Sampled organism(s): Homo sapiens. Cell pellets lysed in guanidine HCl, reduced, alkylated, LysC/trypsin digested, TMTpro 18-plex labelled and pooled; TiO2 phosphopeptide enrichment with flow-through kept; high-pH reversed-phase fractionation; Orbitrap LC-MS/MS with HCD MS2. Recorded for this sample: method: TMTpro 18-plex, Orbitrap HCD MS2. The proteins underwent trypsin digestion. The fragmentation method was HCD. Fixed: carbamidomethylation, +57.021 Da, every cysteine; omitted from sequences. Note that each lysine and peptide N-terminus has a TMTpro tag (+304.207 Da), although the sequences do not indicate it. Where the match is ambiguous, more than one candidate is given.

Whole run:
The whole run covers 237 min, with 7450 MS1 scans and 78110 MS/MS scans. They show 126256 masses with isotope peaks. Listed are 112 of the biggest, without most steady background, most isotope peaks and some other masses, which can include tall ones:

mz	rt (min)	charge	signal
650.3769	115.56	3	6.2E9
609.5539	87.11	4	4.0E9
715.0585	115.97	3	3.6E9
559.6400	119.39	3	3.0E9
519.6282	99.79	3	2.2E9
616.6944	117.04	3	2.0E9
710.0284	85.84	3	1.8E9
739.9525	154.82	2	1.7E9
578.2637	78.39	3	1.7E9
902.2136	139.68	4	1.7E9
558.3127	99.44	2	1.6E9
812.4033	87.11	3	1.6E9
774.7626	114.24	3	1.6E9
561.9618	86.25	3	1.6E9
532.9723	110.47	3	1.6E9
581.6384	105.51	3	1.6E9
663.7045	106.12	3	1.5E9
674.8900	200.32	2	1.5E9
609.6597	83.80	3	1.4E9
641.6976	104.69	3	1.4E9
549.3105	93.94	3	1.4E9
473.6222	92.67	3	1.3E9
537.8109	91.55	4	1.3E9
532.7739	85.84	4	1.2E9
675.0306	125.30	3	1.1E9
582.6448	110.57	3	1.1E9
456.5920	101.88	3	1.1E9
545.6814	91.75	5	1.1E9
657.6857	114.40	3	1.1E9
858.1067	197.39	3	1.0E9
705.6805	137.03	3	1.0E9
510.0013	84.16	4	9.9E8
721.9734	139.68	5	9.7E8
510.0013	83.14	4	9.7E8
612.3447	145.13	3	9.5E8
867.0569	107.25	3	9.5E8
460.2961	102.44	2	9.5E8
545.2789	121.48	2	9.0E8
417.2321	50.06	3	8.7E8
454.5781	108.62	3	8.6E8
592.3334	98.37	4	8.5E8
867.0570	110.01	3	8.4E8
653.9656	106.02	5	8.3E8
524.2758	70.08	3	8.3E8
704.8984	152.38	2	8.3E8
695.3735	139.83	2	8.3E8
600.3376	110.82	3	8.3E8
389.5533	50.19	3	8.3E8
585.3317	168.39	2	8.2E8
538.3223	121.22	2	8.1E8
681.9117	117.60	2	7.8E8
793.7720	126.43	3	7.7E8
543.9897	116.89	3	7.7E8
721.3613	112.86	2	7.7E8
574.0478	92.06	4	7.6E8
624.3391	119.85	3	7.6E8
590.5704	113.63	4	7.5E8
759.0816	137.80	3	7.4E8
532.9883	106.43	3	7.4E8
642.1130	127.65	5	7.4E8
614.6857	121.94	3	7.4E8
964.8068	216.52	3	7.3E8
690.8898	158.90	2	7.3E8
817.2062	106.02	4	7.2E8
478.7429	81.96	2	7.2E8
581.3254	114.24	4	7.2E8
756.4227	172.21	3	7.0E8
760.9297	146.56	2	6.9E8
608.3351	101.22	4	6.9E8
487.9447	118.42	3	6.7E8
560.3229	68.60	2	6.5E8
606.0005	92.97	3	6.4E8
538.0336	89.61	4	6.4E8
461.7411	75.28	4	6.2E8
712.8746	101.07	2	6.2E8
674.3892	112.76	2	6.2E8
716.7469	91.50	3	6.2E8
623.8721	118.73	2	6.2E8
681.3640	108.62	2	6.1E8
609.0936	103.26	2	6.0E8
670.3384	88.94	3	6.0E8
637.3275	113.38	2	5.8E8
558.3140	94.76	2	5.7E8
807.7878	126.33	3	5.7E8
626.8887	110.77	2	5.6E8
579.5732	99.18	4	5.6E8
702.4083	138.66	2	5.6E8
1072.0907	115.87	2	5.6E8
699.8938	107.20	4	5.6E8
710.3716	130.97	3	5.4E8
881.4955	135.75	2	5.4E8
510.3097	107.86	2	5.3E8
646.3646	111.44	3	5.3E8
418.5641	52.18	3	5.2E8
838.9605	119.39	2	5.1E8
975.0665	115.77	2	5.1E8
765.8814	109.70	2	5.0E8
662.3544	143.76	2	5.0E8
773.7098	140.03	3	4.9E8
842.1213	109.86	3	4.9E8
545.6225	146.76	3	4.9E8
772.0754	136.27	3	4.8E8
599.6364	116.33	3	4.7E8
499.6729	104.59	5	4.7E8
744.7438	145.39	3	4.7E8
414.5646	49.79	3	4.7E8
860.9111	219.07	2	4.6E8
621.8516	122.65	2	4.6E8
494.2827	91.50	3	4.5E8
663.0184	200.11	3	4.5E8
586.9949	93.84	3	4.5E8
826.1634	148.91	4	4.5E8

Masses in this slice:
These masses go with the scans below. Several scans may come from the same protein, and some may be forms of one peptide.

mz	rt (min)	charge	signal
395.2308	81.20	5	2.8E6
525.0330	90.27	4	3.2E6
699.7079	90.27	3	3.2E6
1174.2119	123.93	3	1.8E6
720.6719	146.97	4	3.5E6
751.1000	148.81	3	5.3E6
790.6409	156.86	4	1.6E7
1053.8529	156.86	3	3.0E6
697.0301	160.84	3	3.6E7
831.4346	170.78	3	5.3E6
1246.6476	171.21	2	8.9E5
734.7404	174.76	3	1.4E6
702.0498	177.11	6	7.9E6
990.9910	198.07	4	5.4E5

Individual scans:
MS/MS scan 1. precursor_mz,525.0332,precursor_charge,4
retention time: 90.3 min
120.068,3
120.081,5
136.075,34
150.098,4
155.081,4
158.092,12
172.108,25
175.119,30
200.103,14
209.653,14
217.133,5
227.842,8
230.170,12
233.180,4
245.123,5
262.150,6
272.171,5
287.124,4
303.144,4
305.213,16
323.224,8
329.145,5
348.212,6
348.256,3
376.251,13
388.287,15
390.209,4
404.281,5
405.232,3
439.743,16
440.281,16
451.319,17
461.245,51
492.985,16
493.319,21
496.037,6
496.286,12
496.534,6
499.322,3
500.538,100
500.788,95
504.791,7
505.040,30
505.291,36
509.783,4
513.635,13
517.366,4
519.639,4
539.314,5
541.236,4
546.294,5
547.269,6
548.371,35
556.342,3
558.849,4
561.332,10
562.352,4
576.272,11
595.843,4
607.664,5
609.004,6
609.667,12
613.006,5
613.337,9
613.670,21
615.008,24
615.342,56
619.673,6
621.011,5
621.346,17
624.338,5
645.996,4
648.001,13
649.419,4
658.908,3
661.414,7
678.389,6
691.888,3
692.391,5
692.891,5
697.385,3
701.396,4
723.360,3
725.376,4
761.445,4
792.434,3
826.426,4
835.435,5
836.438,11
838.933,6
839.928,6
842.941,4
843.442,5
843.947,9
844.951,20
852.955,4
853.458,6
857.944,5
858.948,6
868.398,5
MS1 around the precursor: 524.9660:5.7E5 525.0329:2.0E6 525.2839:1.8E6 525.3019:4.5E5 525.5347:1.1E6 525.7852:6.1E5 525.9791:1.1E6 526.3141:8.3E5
Assignments:
- 175.119: y1
- 262.150: y2
- 390.209: y3
- 461.245: y4
- 576.272: y5
- 504.791: y6^2
- 561.332: y7^2
- 376.251: b1
- 539.314: b2
- 348.212: b3^2
- 405.232: b4^2
- 546.294: b8^3
- 158.092: y1-17
- 245.123: y2-17
- 595.843: y8-98^2
- 678.389: b3-17
- 792.434: b4-17
- 439.743: b5-98^2
- 496.286: b6-98^2
- 348.256: a1
- 500.538: parent-98^4
- 661.414: int(IKD)
- 136.075: imm Y
- 305.213: whole tag
- 500.788: parent-98^4 M+1
Peptide matches:
1) AYRNS[+79.9663]IKDAQSR (99%)

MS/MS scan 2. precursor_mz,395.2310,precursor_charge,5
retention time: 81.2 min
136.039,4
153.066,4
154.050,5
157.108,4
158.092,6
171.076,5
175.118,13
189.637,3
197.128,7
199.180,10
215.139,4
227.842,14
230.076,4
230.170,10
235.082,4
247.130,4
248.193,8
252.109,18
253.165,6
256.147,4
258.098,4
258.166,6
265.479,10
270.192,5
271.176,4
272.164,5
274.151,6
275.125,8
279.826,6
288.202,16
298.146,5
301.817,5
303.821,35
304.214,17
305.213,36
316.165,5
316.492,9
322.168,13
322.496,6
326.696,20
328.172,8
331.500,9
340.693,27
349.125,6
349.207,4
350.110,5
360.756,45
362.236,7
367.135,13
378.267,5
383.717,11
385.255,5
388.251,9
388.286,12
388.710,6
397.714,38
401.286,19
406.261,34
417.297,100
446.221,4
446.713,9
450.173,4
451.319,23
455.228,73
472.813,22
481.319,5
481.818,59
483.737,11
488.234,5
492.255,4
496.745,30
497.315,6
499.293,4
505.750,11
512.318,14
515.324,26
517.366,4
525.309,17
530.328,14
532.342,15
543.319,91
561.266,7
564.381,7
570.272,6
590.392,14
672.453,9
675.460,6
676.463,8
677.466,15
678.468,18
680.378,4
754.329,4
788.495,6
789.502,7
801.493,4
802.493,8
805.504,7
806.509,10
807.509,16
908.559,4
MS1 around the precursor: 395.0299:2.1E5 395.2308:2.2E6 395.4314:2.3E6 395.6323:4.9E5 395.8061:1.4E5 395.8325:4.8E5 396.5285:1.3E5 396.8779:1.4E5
Assignments:
- 451.319: y1
- 304.214: y2^2
- 360.756: y3^2
- 417.297: y4^2
- 481.818: y5^2
- 532.342: y6^2
- 406.261: b1
- 543.319: b2
- 272.164: b2^2
- 680.378: b3
- 340.693: b3^2
- 397.714: b4^2
- 265.479: b4^3
- 455.228: b5^2
- 303.821: b5^3
- 505.750: b6^2
- 570.272: b7^2
- 590.392: y2-17
- 472.813: y5-18^2
- 525.309: b2-18
- 388.710: b4-18^2
- 446.221: b5-18^2
- 446.713: b5-17^2
- 496.745: b6-18^2
- 561.266: b7-18^2
- 378.267: a1
- 515.324: a2
- 230.076: int(ND)
- 247.130: int(HH-28)
- 252.109: int(HN)
- 270.192: int(IR)
- 275.125: int(HH)
- 367.135: int(HND)
- 512.318: int(ELIR)
- 305.213: whole tag
Peptide matches:
1) THHNDTELIRK (99%)

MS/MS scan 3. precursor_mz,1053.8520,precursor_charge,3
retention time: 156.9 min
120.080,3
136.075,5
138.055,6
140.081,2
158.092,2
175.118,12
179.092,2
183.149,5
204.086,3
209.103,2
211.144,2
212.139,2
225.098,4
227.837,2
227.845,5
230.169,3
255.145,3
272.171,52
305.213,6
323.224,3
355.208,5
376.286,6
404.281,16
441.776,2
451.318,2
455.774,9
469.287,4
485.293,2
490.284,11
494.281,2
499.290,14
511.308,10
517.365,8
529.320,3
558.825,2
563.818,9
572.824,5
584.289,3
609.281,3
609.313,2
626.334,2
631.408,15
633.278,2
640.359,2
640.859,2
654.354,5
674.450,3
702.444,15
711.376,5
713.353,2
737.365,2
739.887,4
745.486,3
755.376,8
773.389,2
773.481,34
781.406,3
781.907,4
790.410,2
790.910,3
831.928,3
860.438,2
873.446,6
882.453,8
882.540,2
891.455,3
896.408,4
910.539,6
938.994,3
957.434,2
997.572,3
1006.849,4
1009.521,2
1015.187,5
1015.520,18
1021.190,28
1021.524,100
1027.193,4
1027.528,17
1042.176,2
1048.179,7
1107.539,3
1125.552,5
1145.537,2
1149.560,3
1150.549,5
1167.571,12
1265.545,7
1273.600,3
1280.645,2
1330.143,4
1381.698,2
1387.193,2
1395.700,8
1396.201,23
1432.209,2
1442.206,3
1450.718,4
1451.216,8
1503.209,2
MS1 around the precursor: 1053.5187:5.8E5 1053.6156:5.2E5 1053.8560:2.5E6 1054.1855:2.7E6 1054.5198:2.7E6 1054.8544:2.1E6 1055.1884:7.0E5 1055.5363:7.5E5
Assignments:
- 175.118: y1
- 272.171: y2
- 609.281: y4
- 1265.545: y10
- 633.278: y10^2
- 404.281: b1
- 517.365: b2
- 631.408: b3
- 702.444: b4
- 773.481: b5
- 910.539: b6
- 455.774: b6^2
- 997.572: b7
- 499.290: b7^2
- 572.824: b8^2
- 654.354: b9^2
- 711.376: b10^2
- 739.887: b11^2
- 790.410: b12^2
- 891.455: b14^2
- 158.092: y1-17
- 255.145: y2-17
- 355.208: y3-98
- 511.308: y4-98
- 626.334: y5-98
- 755.376: y6-98
- 957.434: y8-98
- 1167.571: y10-98
- 584.289: y10-98^2
- 1280.645: y11-98
- 1381.698: y12-98
- 490.284: b7-18^2
- 563.818: b8-18^2
- 781.406: b12-18^2
- 831.928: b13-18^2
- 882.453: b14-18^2
- 938.994: b15-18^2
- 1395.700: b23-98^2
- 376.286: a1
- 674.450: a4
- 745.486: a5
- 882.540: a6
- 1021.190: parent-98^3
- 1048.179: parent-17^3
- 183.149: int(LP-28)
- 209.103: int(AH)
- 211.144: int(LP)
- 225.098: int(HS)
- 120.080: imm F
- 136.075: imm Y
- 305.213: whole tag
- 781.907: b12-18^2 M+1
- 790.910: b12^2 M+1
- 1021.524: parent-98^3 M+1
- 1396.201: b23-98^2 M+1
Peptide matches:
1) VINAAHSFYNGTTTLPISDEDRT[+79.9663]PR (98%)

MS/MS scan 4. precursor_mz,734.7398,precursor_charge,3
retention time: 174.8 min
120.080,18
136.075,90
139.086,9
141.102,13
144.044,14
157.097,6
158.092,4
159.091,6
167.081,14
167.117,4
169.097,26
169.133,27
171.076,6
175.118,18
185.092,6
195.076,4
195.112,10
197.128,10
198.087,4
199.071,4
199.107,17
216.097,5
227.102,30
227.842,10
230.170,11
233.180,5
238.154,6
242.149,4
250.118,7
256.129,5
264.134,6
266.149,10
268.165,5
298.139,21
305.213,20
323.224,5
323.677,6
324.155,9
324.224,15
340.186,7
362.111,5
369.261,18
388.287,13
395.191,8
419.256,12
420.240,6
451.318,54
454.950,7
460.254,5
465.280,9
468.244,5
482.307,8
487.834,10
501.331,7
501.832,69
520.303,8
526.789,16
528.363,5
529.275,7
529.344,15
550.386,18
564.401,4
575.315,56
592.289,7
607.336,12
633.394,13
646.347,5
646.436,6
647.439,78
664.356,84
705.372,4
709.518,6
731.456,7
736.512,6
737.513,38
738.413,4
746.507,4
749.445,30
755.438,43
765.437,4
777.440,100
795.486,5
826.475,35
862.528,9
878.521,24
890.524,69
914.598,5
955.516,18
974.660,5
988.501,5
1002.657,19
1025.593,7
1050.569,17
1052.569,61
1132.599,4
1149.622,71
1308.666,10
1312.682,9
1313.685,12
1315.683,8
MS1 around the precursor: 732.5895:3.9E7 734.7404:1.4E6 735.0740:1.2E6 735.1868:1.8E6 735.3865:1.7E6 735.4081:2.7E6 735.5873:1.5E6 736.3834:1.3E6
Assignments:
- 175.118: y1
- 529.344: y4
- 755.438: y6
- 826.475: y7
- 955.516: y8
- 1052.569: y9
- 526.789: y9^2
- 1149.622: y10
- 575.315: y10^2
- 1312.682: y11
- 419.256: b1
- 520.303: b2
- 607.336: b3
- 664.356: b4
- 777.440: b5
- 890.524: b6
- 158.092: y1-17
- 738.413: y6-17
- 1132.599: y10-17
- 646.347: b4-18
- 749.445: a5
- 862.528: a6
- 141.102: int(AP-28)
- 167.117: int(PP-28)
- 169.097: int(AP)
- 195.112: int(PP)
- 199.107: int(PE-28)
- 227.102: int(PE)
- 242.149: int(LQ)
- 298.139: int(PEA)
- 324.155: int(PPE)
- 340.186: int(PEL)
- 395.191: int(PPEA)
- 468.244: int(PELQ)
- 136.075: imm Y
- 305.213: whole tag
- 1313.685: y11 M+1
Peptide matches:
1) NTSGLLYPPEAPELQIR (99%)

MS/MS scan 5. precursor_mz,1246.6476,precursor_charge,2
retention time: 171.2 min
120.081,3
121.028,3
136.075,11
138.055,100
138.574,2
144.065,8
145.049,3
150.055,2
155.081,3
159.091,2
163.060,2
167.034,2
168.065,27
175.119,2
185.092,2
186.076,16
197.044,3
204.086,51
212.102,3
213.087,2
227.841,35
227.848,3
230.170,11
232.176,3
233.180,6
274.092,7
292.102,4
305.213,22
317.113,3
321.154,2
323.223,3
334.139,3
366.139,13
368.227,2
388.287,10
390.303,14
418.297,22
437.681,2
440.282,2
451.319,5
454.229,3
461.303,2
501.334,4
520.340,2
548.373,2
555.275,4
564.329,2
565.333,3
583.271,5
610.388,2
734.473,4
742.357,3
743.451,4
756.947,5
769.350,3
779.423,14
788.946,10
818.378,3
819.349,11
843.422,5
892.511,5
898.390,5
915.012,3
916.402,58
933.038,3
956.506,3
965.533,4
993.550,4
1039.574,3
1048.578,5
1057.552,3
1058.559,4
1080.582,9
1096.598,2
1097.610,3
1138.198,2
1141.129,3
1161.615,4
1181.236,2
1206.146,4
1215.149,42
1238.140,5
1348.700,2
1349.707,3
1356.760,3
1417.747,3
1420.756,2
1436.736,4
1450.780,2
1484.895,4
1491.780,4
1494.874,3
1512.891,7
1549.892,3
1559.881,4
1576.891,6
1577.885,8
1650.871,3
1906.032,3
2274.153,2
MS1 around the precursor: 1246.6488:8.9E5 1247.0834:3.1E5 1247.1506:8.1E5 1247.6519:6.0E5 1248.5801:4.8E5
Assignments:
- 334.139: y2
- 819.349: y7
- 916.402: y8
- 1348.700: y9
- 418.297: b1
- 565.333: b2
- 843.422: b4
- 956.506: b5
- 1057.552: b6
- 1576.891: b8
- 788.946: b8^2
- 898.390: y8-18
- 501.334: b2-64
- 779.423: b4-64
- 892.511: b5-64
- 993.550: b6-64
- 1080.582: b7-64
- 1512.891: b8-64
- 390.303: a1
- 1238.140: parent-17^2
- 454.229: int(PPGTT)
- 583.271: int(PPGTTE)
- 734.473: int(LTSK)
- 136.075: imm Y
- 159.091: imm W
- 305.213: whole tag
- 1058.559: b6 M+1
- 1349.707: y9 M+1
- 1577.885: b8 M+1
Peptide matches:
1) IM[+15.9949]YDLTSKPPGTTEWE (99%)

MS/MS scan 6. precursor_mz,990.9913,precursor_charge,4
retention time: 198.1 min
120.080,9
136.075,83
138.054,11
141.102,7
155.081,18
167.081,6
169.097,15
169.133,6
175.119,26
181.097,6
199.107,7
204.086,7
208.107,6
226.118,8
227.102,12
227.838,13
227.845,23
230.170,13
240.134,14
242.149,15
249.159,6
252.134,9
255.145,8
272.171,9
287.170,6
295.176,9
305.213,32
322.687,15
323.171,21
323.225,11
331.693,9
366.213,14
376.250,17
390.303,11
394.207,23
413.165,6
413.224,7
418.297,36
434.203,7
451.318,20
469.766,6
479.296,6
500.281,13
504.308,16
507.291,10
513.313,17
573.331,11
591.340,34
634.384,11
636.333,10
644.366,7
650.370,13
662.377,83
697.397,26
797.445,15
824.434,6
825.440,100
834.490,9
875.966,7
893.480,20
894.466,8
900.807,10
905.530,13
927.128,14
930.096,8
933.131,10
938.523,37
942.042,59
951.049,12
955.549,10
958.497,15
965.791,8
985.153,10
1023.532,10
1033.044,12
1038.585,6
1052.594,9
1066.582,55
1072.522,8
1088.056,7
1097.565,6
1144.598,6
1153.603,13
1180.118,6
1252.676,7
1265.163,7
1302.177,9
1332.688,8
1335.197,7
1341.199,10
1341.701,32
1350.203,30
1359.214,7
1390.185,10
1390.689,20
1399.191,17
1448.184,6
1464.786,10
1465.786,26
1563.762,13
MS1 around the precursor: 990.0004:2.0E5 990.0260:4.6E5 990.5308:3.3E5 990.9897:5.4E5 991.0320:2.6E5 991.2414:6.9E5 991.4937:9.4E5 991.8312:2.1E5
Assignments:
- 175.119: y1
- 272.171: y2
- 513.313: y4
- 697.397: y6
- 1448.184: y28^2
- 965.791: y28^3
- 376.250: b1
- 504.308: b2
- 591.340: b3
- 662.377: b4
- 825.440: b5
- 938.523: b6
- 1066.582: b7
- 255.145: y2-17
- 1399.191: y28-98^2
- 573.331: b3-18
- 644.366: b4-18
- 634.384: a4
- 797.445: a5
- 1038.585: a7
- 226.118: int(GPA)
- 240.134: int(PAA)
- 242.149: int(GLA)
- 252.134: int(PGP)
- 323.171: int(PGPA)
- 394.207: int(PGPAA)
- 507.291: int(PGPAAL)
- 136.075: imm Y
- 305.213: whole tag
Peptide matches:
1) AQSAYLQPGPAALEGS[+79.9663]GLAS[+79.9663]ASSLSSLREPSLQPR (15%)
2) AQSAYLQPGPAALEGSGLAS[+79.9663]AS[+79.9663]SLSSLREPSLQPR (10%)
3) AQSAYLQPGPAALEGS[+79.9663]GLASAS[+79.9663]SLSSLREPSLQPR (10%)
4) AQSAYLQPGPAALEGSGLASAS[+79.9663]S[+79.9663]LSSLREPSLQPR (10%)

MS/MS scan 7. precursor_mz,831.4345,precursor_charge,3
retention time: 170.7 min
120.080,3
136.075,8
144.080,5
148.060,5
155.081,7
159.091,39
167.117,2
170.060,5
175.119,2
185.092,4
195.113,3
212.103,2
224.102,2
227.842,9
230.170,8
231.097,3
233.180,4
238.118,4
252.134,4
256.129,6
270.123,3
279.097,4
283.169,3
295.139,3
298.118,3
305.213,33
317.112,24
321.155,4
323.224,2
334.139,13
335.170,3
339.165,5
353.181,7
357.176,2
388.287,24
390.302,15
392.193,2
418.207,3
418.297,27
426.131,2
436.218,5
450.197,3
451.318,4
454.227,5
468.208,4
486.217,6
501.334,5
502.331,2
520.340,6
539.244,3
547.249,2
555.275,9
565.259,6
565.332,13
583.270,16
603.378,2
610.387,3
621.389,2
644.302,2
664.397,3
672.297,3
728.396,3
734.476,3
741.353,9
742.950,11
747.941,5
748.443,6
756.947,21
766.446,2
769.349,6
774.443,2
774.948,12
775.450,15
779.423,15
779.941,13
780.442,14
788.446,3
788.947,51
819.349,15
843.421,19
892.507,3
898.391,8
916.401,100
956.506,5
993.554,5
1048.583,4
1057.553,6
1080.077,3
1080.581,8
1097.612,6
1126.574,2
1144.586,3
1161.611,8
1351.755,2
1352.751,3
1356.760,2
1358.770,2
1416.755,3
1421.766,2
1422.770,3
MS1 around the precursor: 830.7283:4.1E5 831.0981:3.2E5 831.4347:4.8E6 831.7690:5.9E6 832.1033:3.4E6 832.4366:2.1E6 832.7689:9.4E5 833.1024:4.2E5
The same neutral mass as scan 5, at another charge and at about the same time. The peaks in common include scan 5's b2, b4, b5, b6, b8^2, y2, y7 and y8.
Assignments:
- 148.060: y1
- 334.139: y2
- 819.349: y7
- 916.401: y8
- 418.297: b1
- 565.332: b2
- 728.396: b3
- 843.421: b4
- 956.506: b5
- 1057.553: b6
- 1144.586: b7
- 788.947: b8^2
- 1080.077: b14^2
- 898.391: y8-18
- 501.334: b2-64
- 664.397: b3-64
- 779.423: b4-64
- 892.507: b5-64
- 993.554: b6-64
- 1080.581: b7-64
- 1126.574: b7-18
- 779.941: b8-18^2
- 390.302: a1
- 155.081: int(PG)
- 167.117: int(PP-28)
- 195.113: int(PP)
- 231.097: int(TE)
- 238.118: int(PGT-18)
- 252.134: int(PPG)
- 256.129: int(PGT)
- 279.097: int(YD)
- 353.181: int(PPGT)
- 357.176: int(PGTT)
- 426.131: int(M[+15.9949]YD)
- 454.227: int(PPGTT)
- 486.217: int(PGTTE)
- 502.331: int(SK-18)
- 520.340: int(SK)
- 583.270: int(PPGTTE)
- 603.378: int(TSK-18)
- 621.389: int(TSK)
- 672.297: int(PGTTEW)
- 734.476: int(LTSK)
- 136.075: imm Y
- 159.091: imm W
- 305.213: whole tag
- 780.442: b8-18^2 M+1
Peptide matches:
1) IM[+15.9949]YDLTSKPPGTTEWE (99%)

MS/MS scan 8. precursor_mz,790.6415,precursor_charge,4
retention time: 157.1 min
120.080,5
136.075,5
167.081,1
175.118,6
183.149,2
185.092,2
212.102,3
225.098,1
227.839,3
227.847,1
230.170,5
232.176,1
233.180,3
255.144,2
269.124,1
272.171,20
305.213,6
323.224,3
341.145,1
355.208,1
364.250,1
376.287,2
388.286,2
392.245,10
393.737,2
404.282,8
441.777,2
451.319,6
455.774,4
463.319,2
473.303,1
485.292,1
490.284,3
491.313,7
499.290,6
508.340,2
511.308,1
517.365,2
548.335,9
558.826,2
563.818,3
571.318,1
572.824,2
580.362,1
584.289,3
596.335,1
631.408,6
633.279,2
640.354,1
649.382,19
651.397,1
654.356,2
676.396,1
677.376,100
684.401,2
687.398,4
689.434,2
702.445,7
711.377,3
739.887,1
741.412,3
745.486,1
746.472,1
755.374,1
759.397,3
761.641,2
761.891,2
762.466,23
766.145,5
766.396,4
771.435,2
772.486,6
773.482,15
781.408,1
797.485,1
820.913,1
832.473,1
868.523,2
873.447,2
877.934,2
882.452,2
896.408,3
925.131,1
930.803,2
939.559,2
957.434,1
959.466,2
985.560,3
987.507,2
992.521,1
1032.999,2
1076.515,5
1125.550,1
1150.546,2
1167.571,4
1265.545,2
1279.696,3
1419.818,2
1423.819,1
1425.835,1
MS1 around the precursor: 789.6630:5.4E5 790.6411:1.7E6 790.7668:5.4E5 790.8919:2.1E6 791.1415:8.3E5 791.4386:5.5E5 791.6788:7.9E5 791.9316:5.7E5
The same neutral mass as scan 3, in a different charge state and at about the same time. The peaks in common include scan 3's b8^2, b9^2, b10^2, b11^2, y1, y2, y10 and y10^2.
Assignments:
- 175.118: y1
- 272.171: y2
- 1265.545: y10
- 633.279: y10^2
- 404.282: b1
- 517.365: b2
- 631.408: b3
- 702.445: b4
- 773.482: b5
- 455.774: b6^2
- 499.290: b7^2
- 572.824: b8^2
- 654.356: b9^2
- 711.377: b10^2
- 739.887: b11^2
- 255.144: y2-17
- 355.208: y3-98
- 511.308: y4-98
- 755.374: y6-98
- 957.434: y8-98
- 1167.571: y10-98
- 584.289: y10-98^2
- 820.913: y15-98^2
- 877.934: y16-98^2
- 959.466: y17-98^2
- 1032.999: y18-98^2
- 1076.515: y19-98^2
- 490.284: b7-18^2
- 563.818: b8-18^2
- 781.408: b12-18^2
- 882.452: b14-18^2
- 376.287: a1
- 745.486: a5
- 766.145: parent-98^4
- 120.080: imm F
- 136.075: imm Y
- 305.213: whole tag
- 766.396: parent-98^4 M+1
Peptide matches:
1) VINAAHSFYNGTTTLPISDEDRT[+79.9663]PR (98%)

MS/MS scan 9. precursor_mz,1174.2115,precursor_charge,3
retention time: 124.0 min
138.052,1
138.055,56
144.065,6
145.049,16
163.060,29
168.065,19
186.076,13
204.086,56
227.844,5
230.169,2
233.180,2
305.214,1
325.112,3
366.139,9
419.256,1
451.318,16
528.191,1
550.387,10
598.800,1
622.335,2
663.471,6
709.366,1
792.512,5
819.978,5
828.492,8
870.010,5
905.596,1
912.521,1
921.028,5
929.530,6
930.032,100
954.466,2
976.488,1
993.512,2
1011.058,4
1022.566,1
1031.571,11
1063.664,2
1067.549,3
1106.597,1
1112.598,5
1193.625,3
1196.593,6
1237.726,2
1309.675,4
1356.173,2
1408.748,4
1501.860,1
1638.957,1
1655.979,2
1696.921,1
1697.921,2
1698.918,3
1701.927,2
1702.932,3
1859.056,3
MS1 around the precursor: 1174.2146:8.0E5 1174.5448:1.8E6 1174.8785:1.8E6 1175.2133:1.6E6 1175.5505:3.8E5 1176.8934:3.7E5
Assignments:
- 451.318: y1
- 550.387: y2
- 663.471: y3
- 792.512: y4
- 905.596: y5
- 1063.664: y7
- 1237.726: y9
- 419.256: b1
- 993.512: b7
- 1106.597: b8
- 976.488: b7-17
- 138.055: HexNAc fragment
- 144.065: HexNAc fragment
- 168.065: HexNAc-2H2O
- 186.076: HexNAc-H2O
- 204.086: HexNAc
- 366.139: HexHexNAc
- 528.191: Hex2HexNAc
- 828.492: Y0^2
- 930.032: Y1^2
- 1031.571: Y2^2
- 1112.598: Y3^2
- 1193.625: Y4^2
- 1655.979: Y0
- 1859.056: Y1
- 305.214: whole tag
Peptide matches:
1) N[+1864.6342]SSGTIELVK (90%)

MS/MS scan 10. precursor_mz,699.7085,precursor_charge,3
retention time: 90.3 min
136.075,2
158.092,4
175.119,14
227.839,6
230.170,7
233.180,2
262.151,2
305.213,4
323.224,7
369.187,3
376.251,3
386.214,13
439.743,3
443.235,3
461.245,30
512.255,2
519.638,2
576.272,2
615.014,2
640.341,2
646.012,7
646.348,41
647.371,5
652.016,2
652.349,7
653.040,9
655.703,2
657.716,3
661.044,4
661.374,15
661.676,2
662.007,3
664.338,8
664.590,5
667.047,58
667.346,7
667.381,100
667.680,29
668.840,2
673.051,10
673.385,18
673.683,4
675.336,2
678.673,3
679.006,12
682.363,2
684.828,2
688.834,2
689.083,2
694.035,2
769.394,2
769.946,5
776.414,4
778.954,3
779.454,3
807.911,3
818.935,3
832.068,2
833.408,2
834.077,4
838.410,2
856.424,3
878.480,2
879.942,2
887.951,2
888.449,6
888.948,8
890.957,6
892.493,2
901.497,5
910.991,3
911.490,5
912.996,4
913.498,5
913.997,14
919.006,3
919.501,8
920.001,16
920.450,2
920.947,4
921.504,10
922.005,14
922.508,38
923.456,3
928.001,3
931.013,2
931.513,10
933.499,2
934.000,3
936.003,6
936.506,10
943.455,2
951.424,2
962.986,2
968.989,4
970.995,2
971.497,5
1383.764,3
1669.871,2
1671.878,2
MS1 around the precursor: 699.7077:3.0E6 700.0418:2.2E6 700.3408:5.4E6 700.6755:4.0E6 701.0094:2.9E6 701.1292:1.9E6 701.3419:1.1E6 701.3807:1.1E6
Same neutral mass as scan 1, in a different charge state and at about the same time. The peaks in common include that scan's b1, y1, y2, y4 and y5.
Assignments:
- 175.119: y1
- 262.151: y2
- 461.245: y4
- 576.272: y5
- 376.251: b1
- 818.935: b8^2
- 158.092: y1-17
- 443.235: y4-18
- 878.480: b5-98
- 439.743: b5-98^2
- 769.946: b8-98^2
- 667.047: parent-98^3
- 694.035: parent-17^3
- 136.075: imm Y
- 305.213: whole tag
- 667.381: parent-98^3 M+1
Peptide matches:
1) AYRNS[+79.9663]IKDAQSR (99%)

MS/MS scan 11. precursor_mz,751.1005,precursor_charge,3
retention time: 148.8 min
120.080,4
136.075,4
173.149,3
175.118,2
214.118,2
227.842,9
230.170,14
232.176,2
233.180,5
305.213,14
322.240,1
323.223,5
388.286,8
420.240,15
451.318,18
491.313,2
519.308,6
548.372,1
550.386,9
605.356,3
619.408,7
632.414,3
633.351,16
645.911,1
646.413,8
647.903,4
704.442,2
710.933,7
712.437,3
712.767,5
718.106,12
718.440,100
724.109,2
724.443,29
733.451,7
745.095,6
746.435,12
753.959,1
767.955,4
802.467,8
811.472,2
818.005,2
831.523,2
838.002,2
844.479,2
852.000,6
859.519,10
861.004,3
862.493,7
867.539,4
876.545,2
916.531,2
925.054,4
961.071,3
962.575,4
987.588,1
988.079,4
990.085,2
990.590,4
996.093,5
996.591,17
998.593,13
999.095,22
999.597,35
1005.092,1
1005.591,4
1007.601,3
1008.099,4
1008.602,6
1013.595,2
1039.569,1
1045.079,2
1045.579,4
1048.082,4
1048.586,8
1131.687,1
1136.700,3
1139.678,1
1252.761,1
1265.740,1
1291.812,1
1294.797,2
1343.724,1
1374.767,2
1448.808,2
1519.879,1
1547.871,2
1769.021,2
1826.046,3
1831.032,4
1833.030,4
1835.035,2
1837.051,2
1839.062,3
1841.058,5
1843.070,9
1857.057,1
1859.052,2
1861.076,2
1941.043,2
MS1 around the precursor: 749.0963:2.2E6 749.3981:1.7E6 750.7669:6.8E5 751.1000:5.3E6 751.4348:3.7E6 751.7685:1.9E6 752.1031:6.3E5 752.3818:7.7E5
Assignments:
- 451.318: y1
- 550.386: y2
- 916.531: y10^2
- 420.240: b1
- 519.308: b2
- 633.351: b3
- 746.435: b4
- 859.519: b5
- 1291.812: b6
- 646.413: b6^2
- 710.933: b7^2
- 767.955: b8^2
- 619.408: y3-98
- 733.451: y4-98
- 862.493: y5-98
- 1294.797: y6-98
- 1374.767: y6-18
- 647.903: y6-98^2
- 704.442: y7-98^2
- 818.005: y9-98^2
- 867.539: y10-98^2
- 802.467: b9-98^2
- 852.000: b10-98^2
- 491.313: a2
- 605.356: a3
- 831.523: a5
- 718.440: parent-98^3
- 745.095: parent-18^3
- 214.118: int(VN)
- 305.213: whole tag
Peptide matches:
1) DVNLLKENS[+79.9663]VK (99%)

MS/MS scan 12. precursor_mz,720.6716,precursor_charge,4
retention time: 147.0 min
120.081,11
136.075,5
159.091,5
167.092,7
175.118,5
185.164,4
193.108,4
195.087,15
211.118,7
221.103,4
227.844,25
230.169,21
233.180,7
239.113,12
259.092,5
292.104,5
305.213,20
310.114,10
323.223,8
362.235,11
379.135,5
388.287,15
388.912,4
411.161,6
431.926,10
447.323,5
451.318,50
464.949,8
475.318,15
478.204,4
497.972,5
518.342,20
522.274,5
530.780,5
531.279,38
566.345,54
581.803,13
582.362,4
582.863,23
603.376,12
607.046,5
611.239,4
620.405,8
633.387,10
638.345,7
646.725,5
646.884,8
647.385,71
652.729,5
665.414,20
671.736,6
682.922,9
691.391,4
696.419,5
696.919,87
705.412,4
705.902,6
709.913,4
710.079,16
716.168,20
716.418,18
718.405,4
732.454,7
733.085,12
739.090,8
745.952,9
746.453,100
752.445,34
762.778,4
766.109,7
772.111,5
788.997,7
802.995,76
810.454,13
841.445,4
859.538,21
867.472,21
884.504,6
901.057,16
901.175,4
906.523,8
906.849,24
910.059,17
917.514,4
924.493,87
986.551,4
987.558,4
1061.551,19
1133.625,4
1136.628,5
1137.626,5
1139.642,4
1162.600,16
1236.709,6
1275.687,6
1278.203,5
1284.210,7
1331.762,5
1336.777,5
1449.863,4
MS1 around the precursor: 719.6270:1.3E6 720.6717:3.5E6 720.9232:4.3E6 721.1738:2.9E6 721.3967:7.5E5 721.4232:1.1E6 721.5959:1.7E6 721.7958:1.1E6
Assignments:
- 451.318: y1
- 566.345: y2
- 665.414: y3
- 752.445: y4
- 867.472: y5
- 924.493: y6
- 1061.551: y7
- 531.279: y7^2
- 1162.600: y8
- 581.803: y8^2
- 1275.687: y9
- 638.345: y9^2
- 362.235: b1
- 475.318: b2
- 603.376: b3
- 518.342: b4^2
- 582.863: b5^2
- 647.385: b6^2
- 696.919: b7^2
- 746.453: b8^2
- 802.995: b9^2
- 859.538: b10^2
- 910.059: b11^2
- 652.729: b12^3
- 671.736: b13^3
- 710.079: b14^3
- 739.090: b15^3
- 772.111: b16^3
- 810.454: b17^3
- 522.274: y7-18^2
- 901.057: b11-18^2
- 447.323: a2
- 716.168: parent-18^4
- 716.418: parent-17^4
- 167.092: int(HG-28)
- 195.087: int(HG)
- 211.118: int(TH-28)
- 221.103: int(TH-18)
- 239.113: int(TH)
- 259.092: int(EE)
- 310.114: int(HGD)
- 411.161: int(THGD)
- 691.391: int(KEE)
- 305.213: whole tag
Peptide matches:
1) GLQKEEVVLLTHGDSVDK (99%)

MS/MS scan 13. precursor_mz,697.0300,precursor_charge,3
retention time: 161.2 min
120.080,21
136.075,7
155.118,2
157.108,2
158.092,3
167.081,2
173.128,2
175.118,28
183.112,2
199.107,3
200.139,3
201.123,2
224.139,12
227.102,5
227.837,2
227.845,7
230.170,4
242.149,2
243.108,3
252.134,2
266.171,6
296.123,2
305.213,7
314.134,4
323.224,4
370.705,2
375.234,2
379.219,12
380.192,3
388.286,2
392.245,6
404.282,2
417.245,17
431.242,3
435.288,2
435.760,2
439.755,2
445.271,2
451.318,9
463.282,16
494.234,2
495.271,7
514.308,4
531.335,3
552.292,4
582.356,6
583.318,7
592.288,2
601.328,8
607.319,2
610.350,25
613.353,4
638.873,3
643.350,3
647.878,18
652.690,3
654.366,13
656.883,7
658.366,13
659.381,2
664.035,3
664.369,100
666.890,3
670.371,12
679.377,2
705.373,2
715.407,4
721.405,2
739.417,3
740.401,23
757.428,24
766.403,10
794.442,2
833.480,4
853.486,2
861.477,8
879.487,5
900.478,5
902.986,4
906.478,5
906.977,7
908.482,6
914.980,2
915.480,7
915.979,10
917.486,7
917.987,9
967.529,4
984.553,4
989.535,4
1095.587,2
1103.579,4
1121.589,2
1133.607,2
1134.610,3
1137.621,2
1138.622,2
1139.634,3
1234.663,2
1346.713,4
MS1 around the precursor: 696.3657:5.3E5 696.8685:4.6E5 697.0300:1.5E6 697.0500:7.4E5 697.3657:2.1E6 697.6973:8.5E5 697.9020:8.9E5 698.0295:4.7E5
Assignments:
- 175.118: y1
- 531.335: y4
- 266.171: y4^2
- 757.428: y6
- 379.219: y6^2
- 435.760: y7^2
- 984.553: y8
- 613.353: y10^2
- 392.245: b1
- 463.282: b2
- 610.350: b3
- 157.108: y1-18
- 158.092: y1-17
- 514.308: y4-17
- 643.350: y5-17
- 739.417: y6-18
- 740.401: y6-17
- 370.705: y6-17^2
- 853.486: y7-17
- 967.529: y8-17
- 1095.587: y9-17
- 445.271: b2-18
- 679.377: b4-18
- 766.403: b5-98
- 879.487: b6-98
- 1121.589: b8-98
- 1234.663: b9-98
- 435.288: a2
- 582.356: a3
- 664.369: parent-98^3
- 173.128: int(SL-28)
- 183.112: int(SL-18)
- 199.107: int(PE-28)
- 201.123: int(SL)
- 227.102: int(PE)
- 242.149: int(LQ)
- 243.108: int(QN)
- 296.123: int(PES-18)
- 314.134: int(PES)
- 583.318: int(PESLR)
- 120.080: imm F
- 305.213: whole tag
Peptide matches:
1) SAFSS[+79.9663]LQNIPESLRR (60%)
2) SAFS[+79.9663]SLQNIPESLRR (40%)

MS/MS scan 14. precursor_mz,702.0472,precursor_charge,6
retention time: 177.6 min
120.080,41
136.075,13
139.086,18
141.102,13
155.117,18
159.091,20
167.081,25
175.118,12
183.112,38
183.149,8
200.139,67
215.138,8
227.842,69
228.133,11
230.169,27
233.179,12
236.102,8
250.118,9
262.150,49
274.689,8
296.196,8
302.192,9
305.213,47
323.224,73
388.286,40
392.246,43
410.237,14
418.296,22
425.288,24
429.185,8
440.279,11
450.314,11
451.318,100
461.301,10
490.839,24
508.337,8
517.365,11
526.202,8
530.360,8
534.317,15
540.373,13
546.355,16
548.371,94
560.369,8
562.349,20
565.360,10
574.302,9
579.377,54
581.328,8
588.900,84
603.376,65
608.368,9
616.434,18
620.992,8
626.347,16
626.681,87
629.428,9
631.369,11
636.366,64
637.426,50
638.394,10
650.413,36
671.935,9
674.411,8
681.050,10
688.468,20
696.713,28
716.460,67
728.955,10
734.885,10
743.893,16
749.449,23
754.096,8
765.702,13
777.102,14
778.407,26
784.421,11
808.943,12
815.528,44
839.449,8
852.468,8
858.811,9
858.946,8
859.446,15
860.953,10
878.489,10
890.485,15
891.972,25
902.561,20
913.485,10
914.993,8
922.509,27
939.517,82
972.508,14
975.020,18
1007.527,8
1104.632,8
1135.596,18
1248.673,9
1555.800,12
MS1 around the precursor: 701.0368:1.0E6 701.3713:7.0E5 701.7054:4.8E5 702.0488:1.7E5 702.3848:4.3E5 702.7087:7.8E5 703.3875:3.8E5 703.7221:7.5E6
Assignments:
- 451.318: y1
- 548.371: y2
- 274.689: y2^2
- 490.839: y3^2
- 540.373: y4^2
- 588.900: y5^2
- 637.426: y6^2
- 425.288: y6^3
- 392.246: b1
- 636.366: b3
- 749.449: b4
- 878.489: b5
- 1007.527: b6
- 1135.596: b7
- 1248.673: b8
- 743.893: b10^2
- 754.096: b14^3
- 530.360: y2-18
- 671.935: y7-98^2
- 728.955: y8-98^2
- 734.885: b10-18^2
- 784.421: b11-18^2
- 461.301: a2
- 608.368: a3
- 629.428: int(PVK)
- 120.080: imm F
- 305.213: whole tag
Peptide matches:
1) SPFIEEQLHTVLEKS[+79.9663]PENS[+79.9663]PPVKPK (55%)
2) SPFIEEQLHT[+79.9663]VLEKSPENS[+79.9663]PPVKPK (40%)

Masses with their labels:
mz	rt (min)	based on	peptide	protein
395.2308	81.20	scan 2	THHNDTELIRK	GMPS
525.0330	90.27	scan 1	AYRNS[+79.9663]IKDAQSR	SHROOM3
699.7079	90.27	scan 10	AYRNS[+79.9663]IKDAQSR	SHROOM3
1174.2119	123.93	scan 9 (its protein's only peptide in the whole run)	N[+1864.6342]SSGTIELVK	ACVR2B (rests on one peptide)
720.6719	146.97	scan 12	GLQKEEVVLLTHGDSVDK	GMPS
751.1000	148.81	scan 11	DVNLLKENS[+79.9663]VK	SHROOM3
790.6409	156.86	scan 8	VINAAHSFYNGTTTLPISDEDRT[+79.9663]PR	GMPS
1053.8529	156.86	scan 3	VINAAHSFYNGTTTLPISDEDRT[+79.9663]PR	GMPS
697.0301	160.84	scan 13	SAFSS[+79.9663]LQNIPESLRR (site uncertain)	SHROOM3
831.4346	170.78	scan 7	IM[+15.9949]YDLTSKPPGTTEWE	GMPS
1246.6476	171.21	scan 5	IM[+15.9949]YDLTSKPPGTTEWE	GMPS
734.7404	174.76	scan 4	NTSGLLYPPEAPELQIR	TRAPPC8
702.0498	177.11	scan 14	SPFIEEQLHTVLEKS[+79.9663]PENS[+79.9663]PPVKPK (site uncertain)	SHROOM3
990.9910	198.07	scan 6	AQSAYLQPGPAALEGS[+79.9663]GLAS[+79.9663]ASSLSSLREPSLQPR (only a guess)	SHROOM3, if the peptide is right

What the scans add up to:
- Scans 1, 10, 11, 13 and 14: 4 peptides of Protein Shroom3 (SHROOM3, Q8TF72). These scans cover residues 425-449, 660-674, 923-934 and 1706-1716 of its 1996 residues. Scan 6 may belong here too.
- Scans 2, 3, 5, 7, 8 and 12: 4 peptides of GMP synthase [glutamine-hydrolyzing] (GMPS, P49915). These scans cover residues 142-159, 296-320, 390-400 and 678-693 of its 693 residues.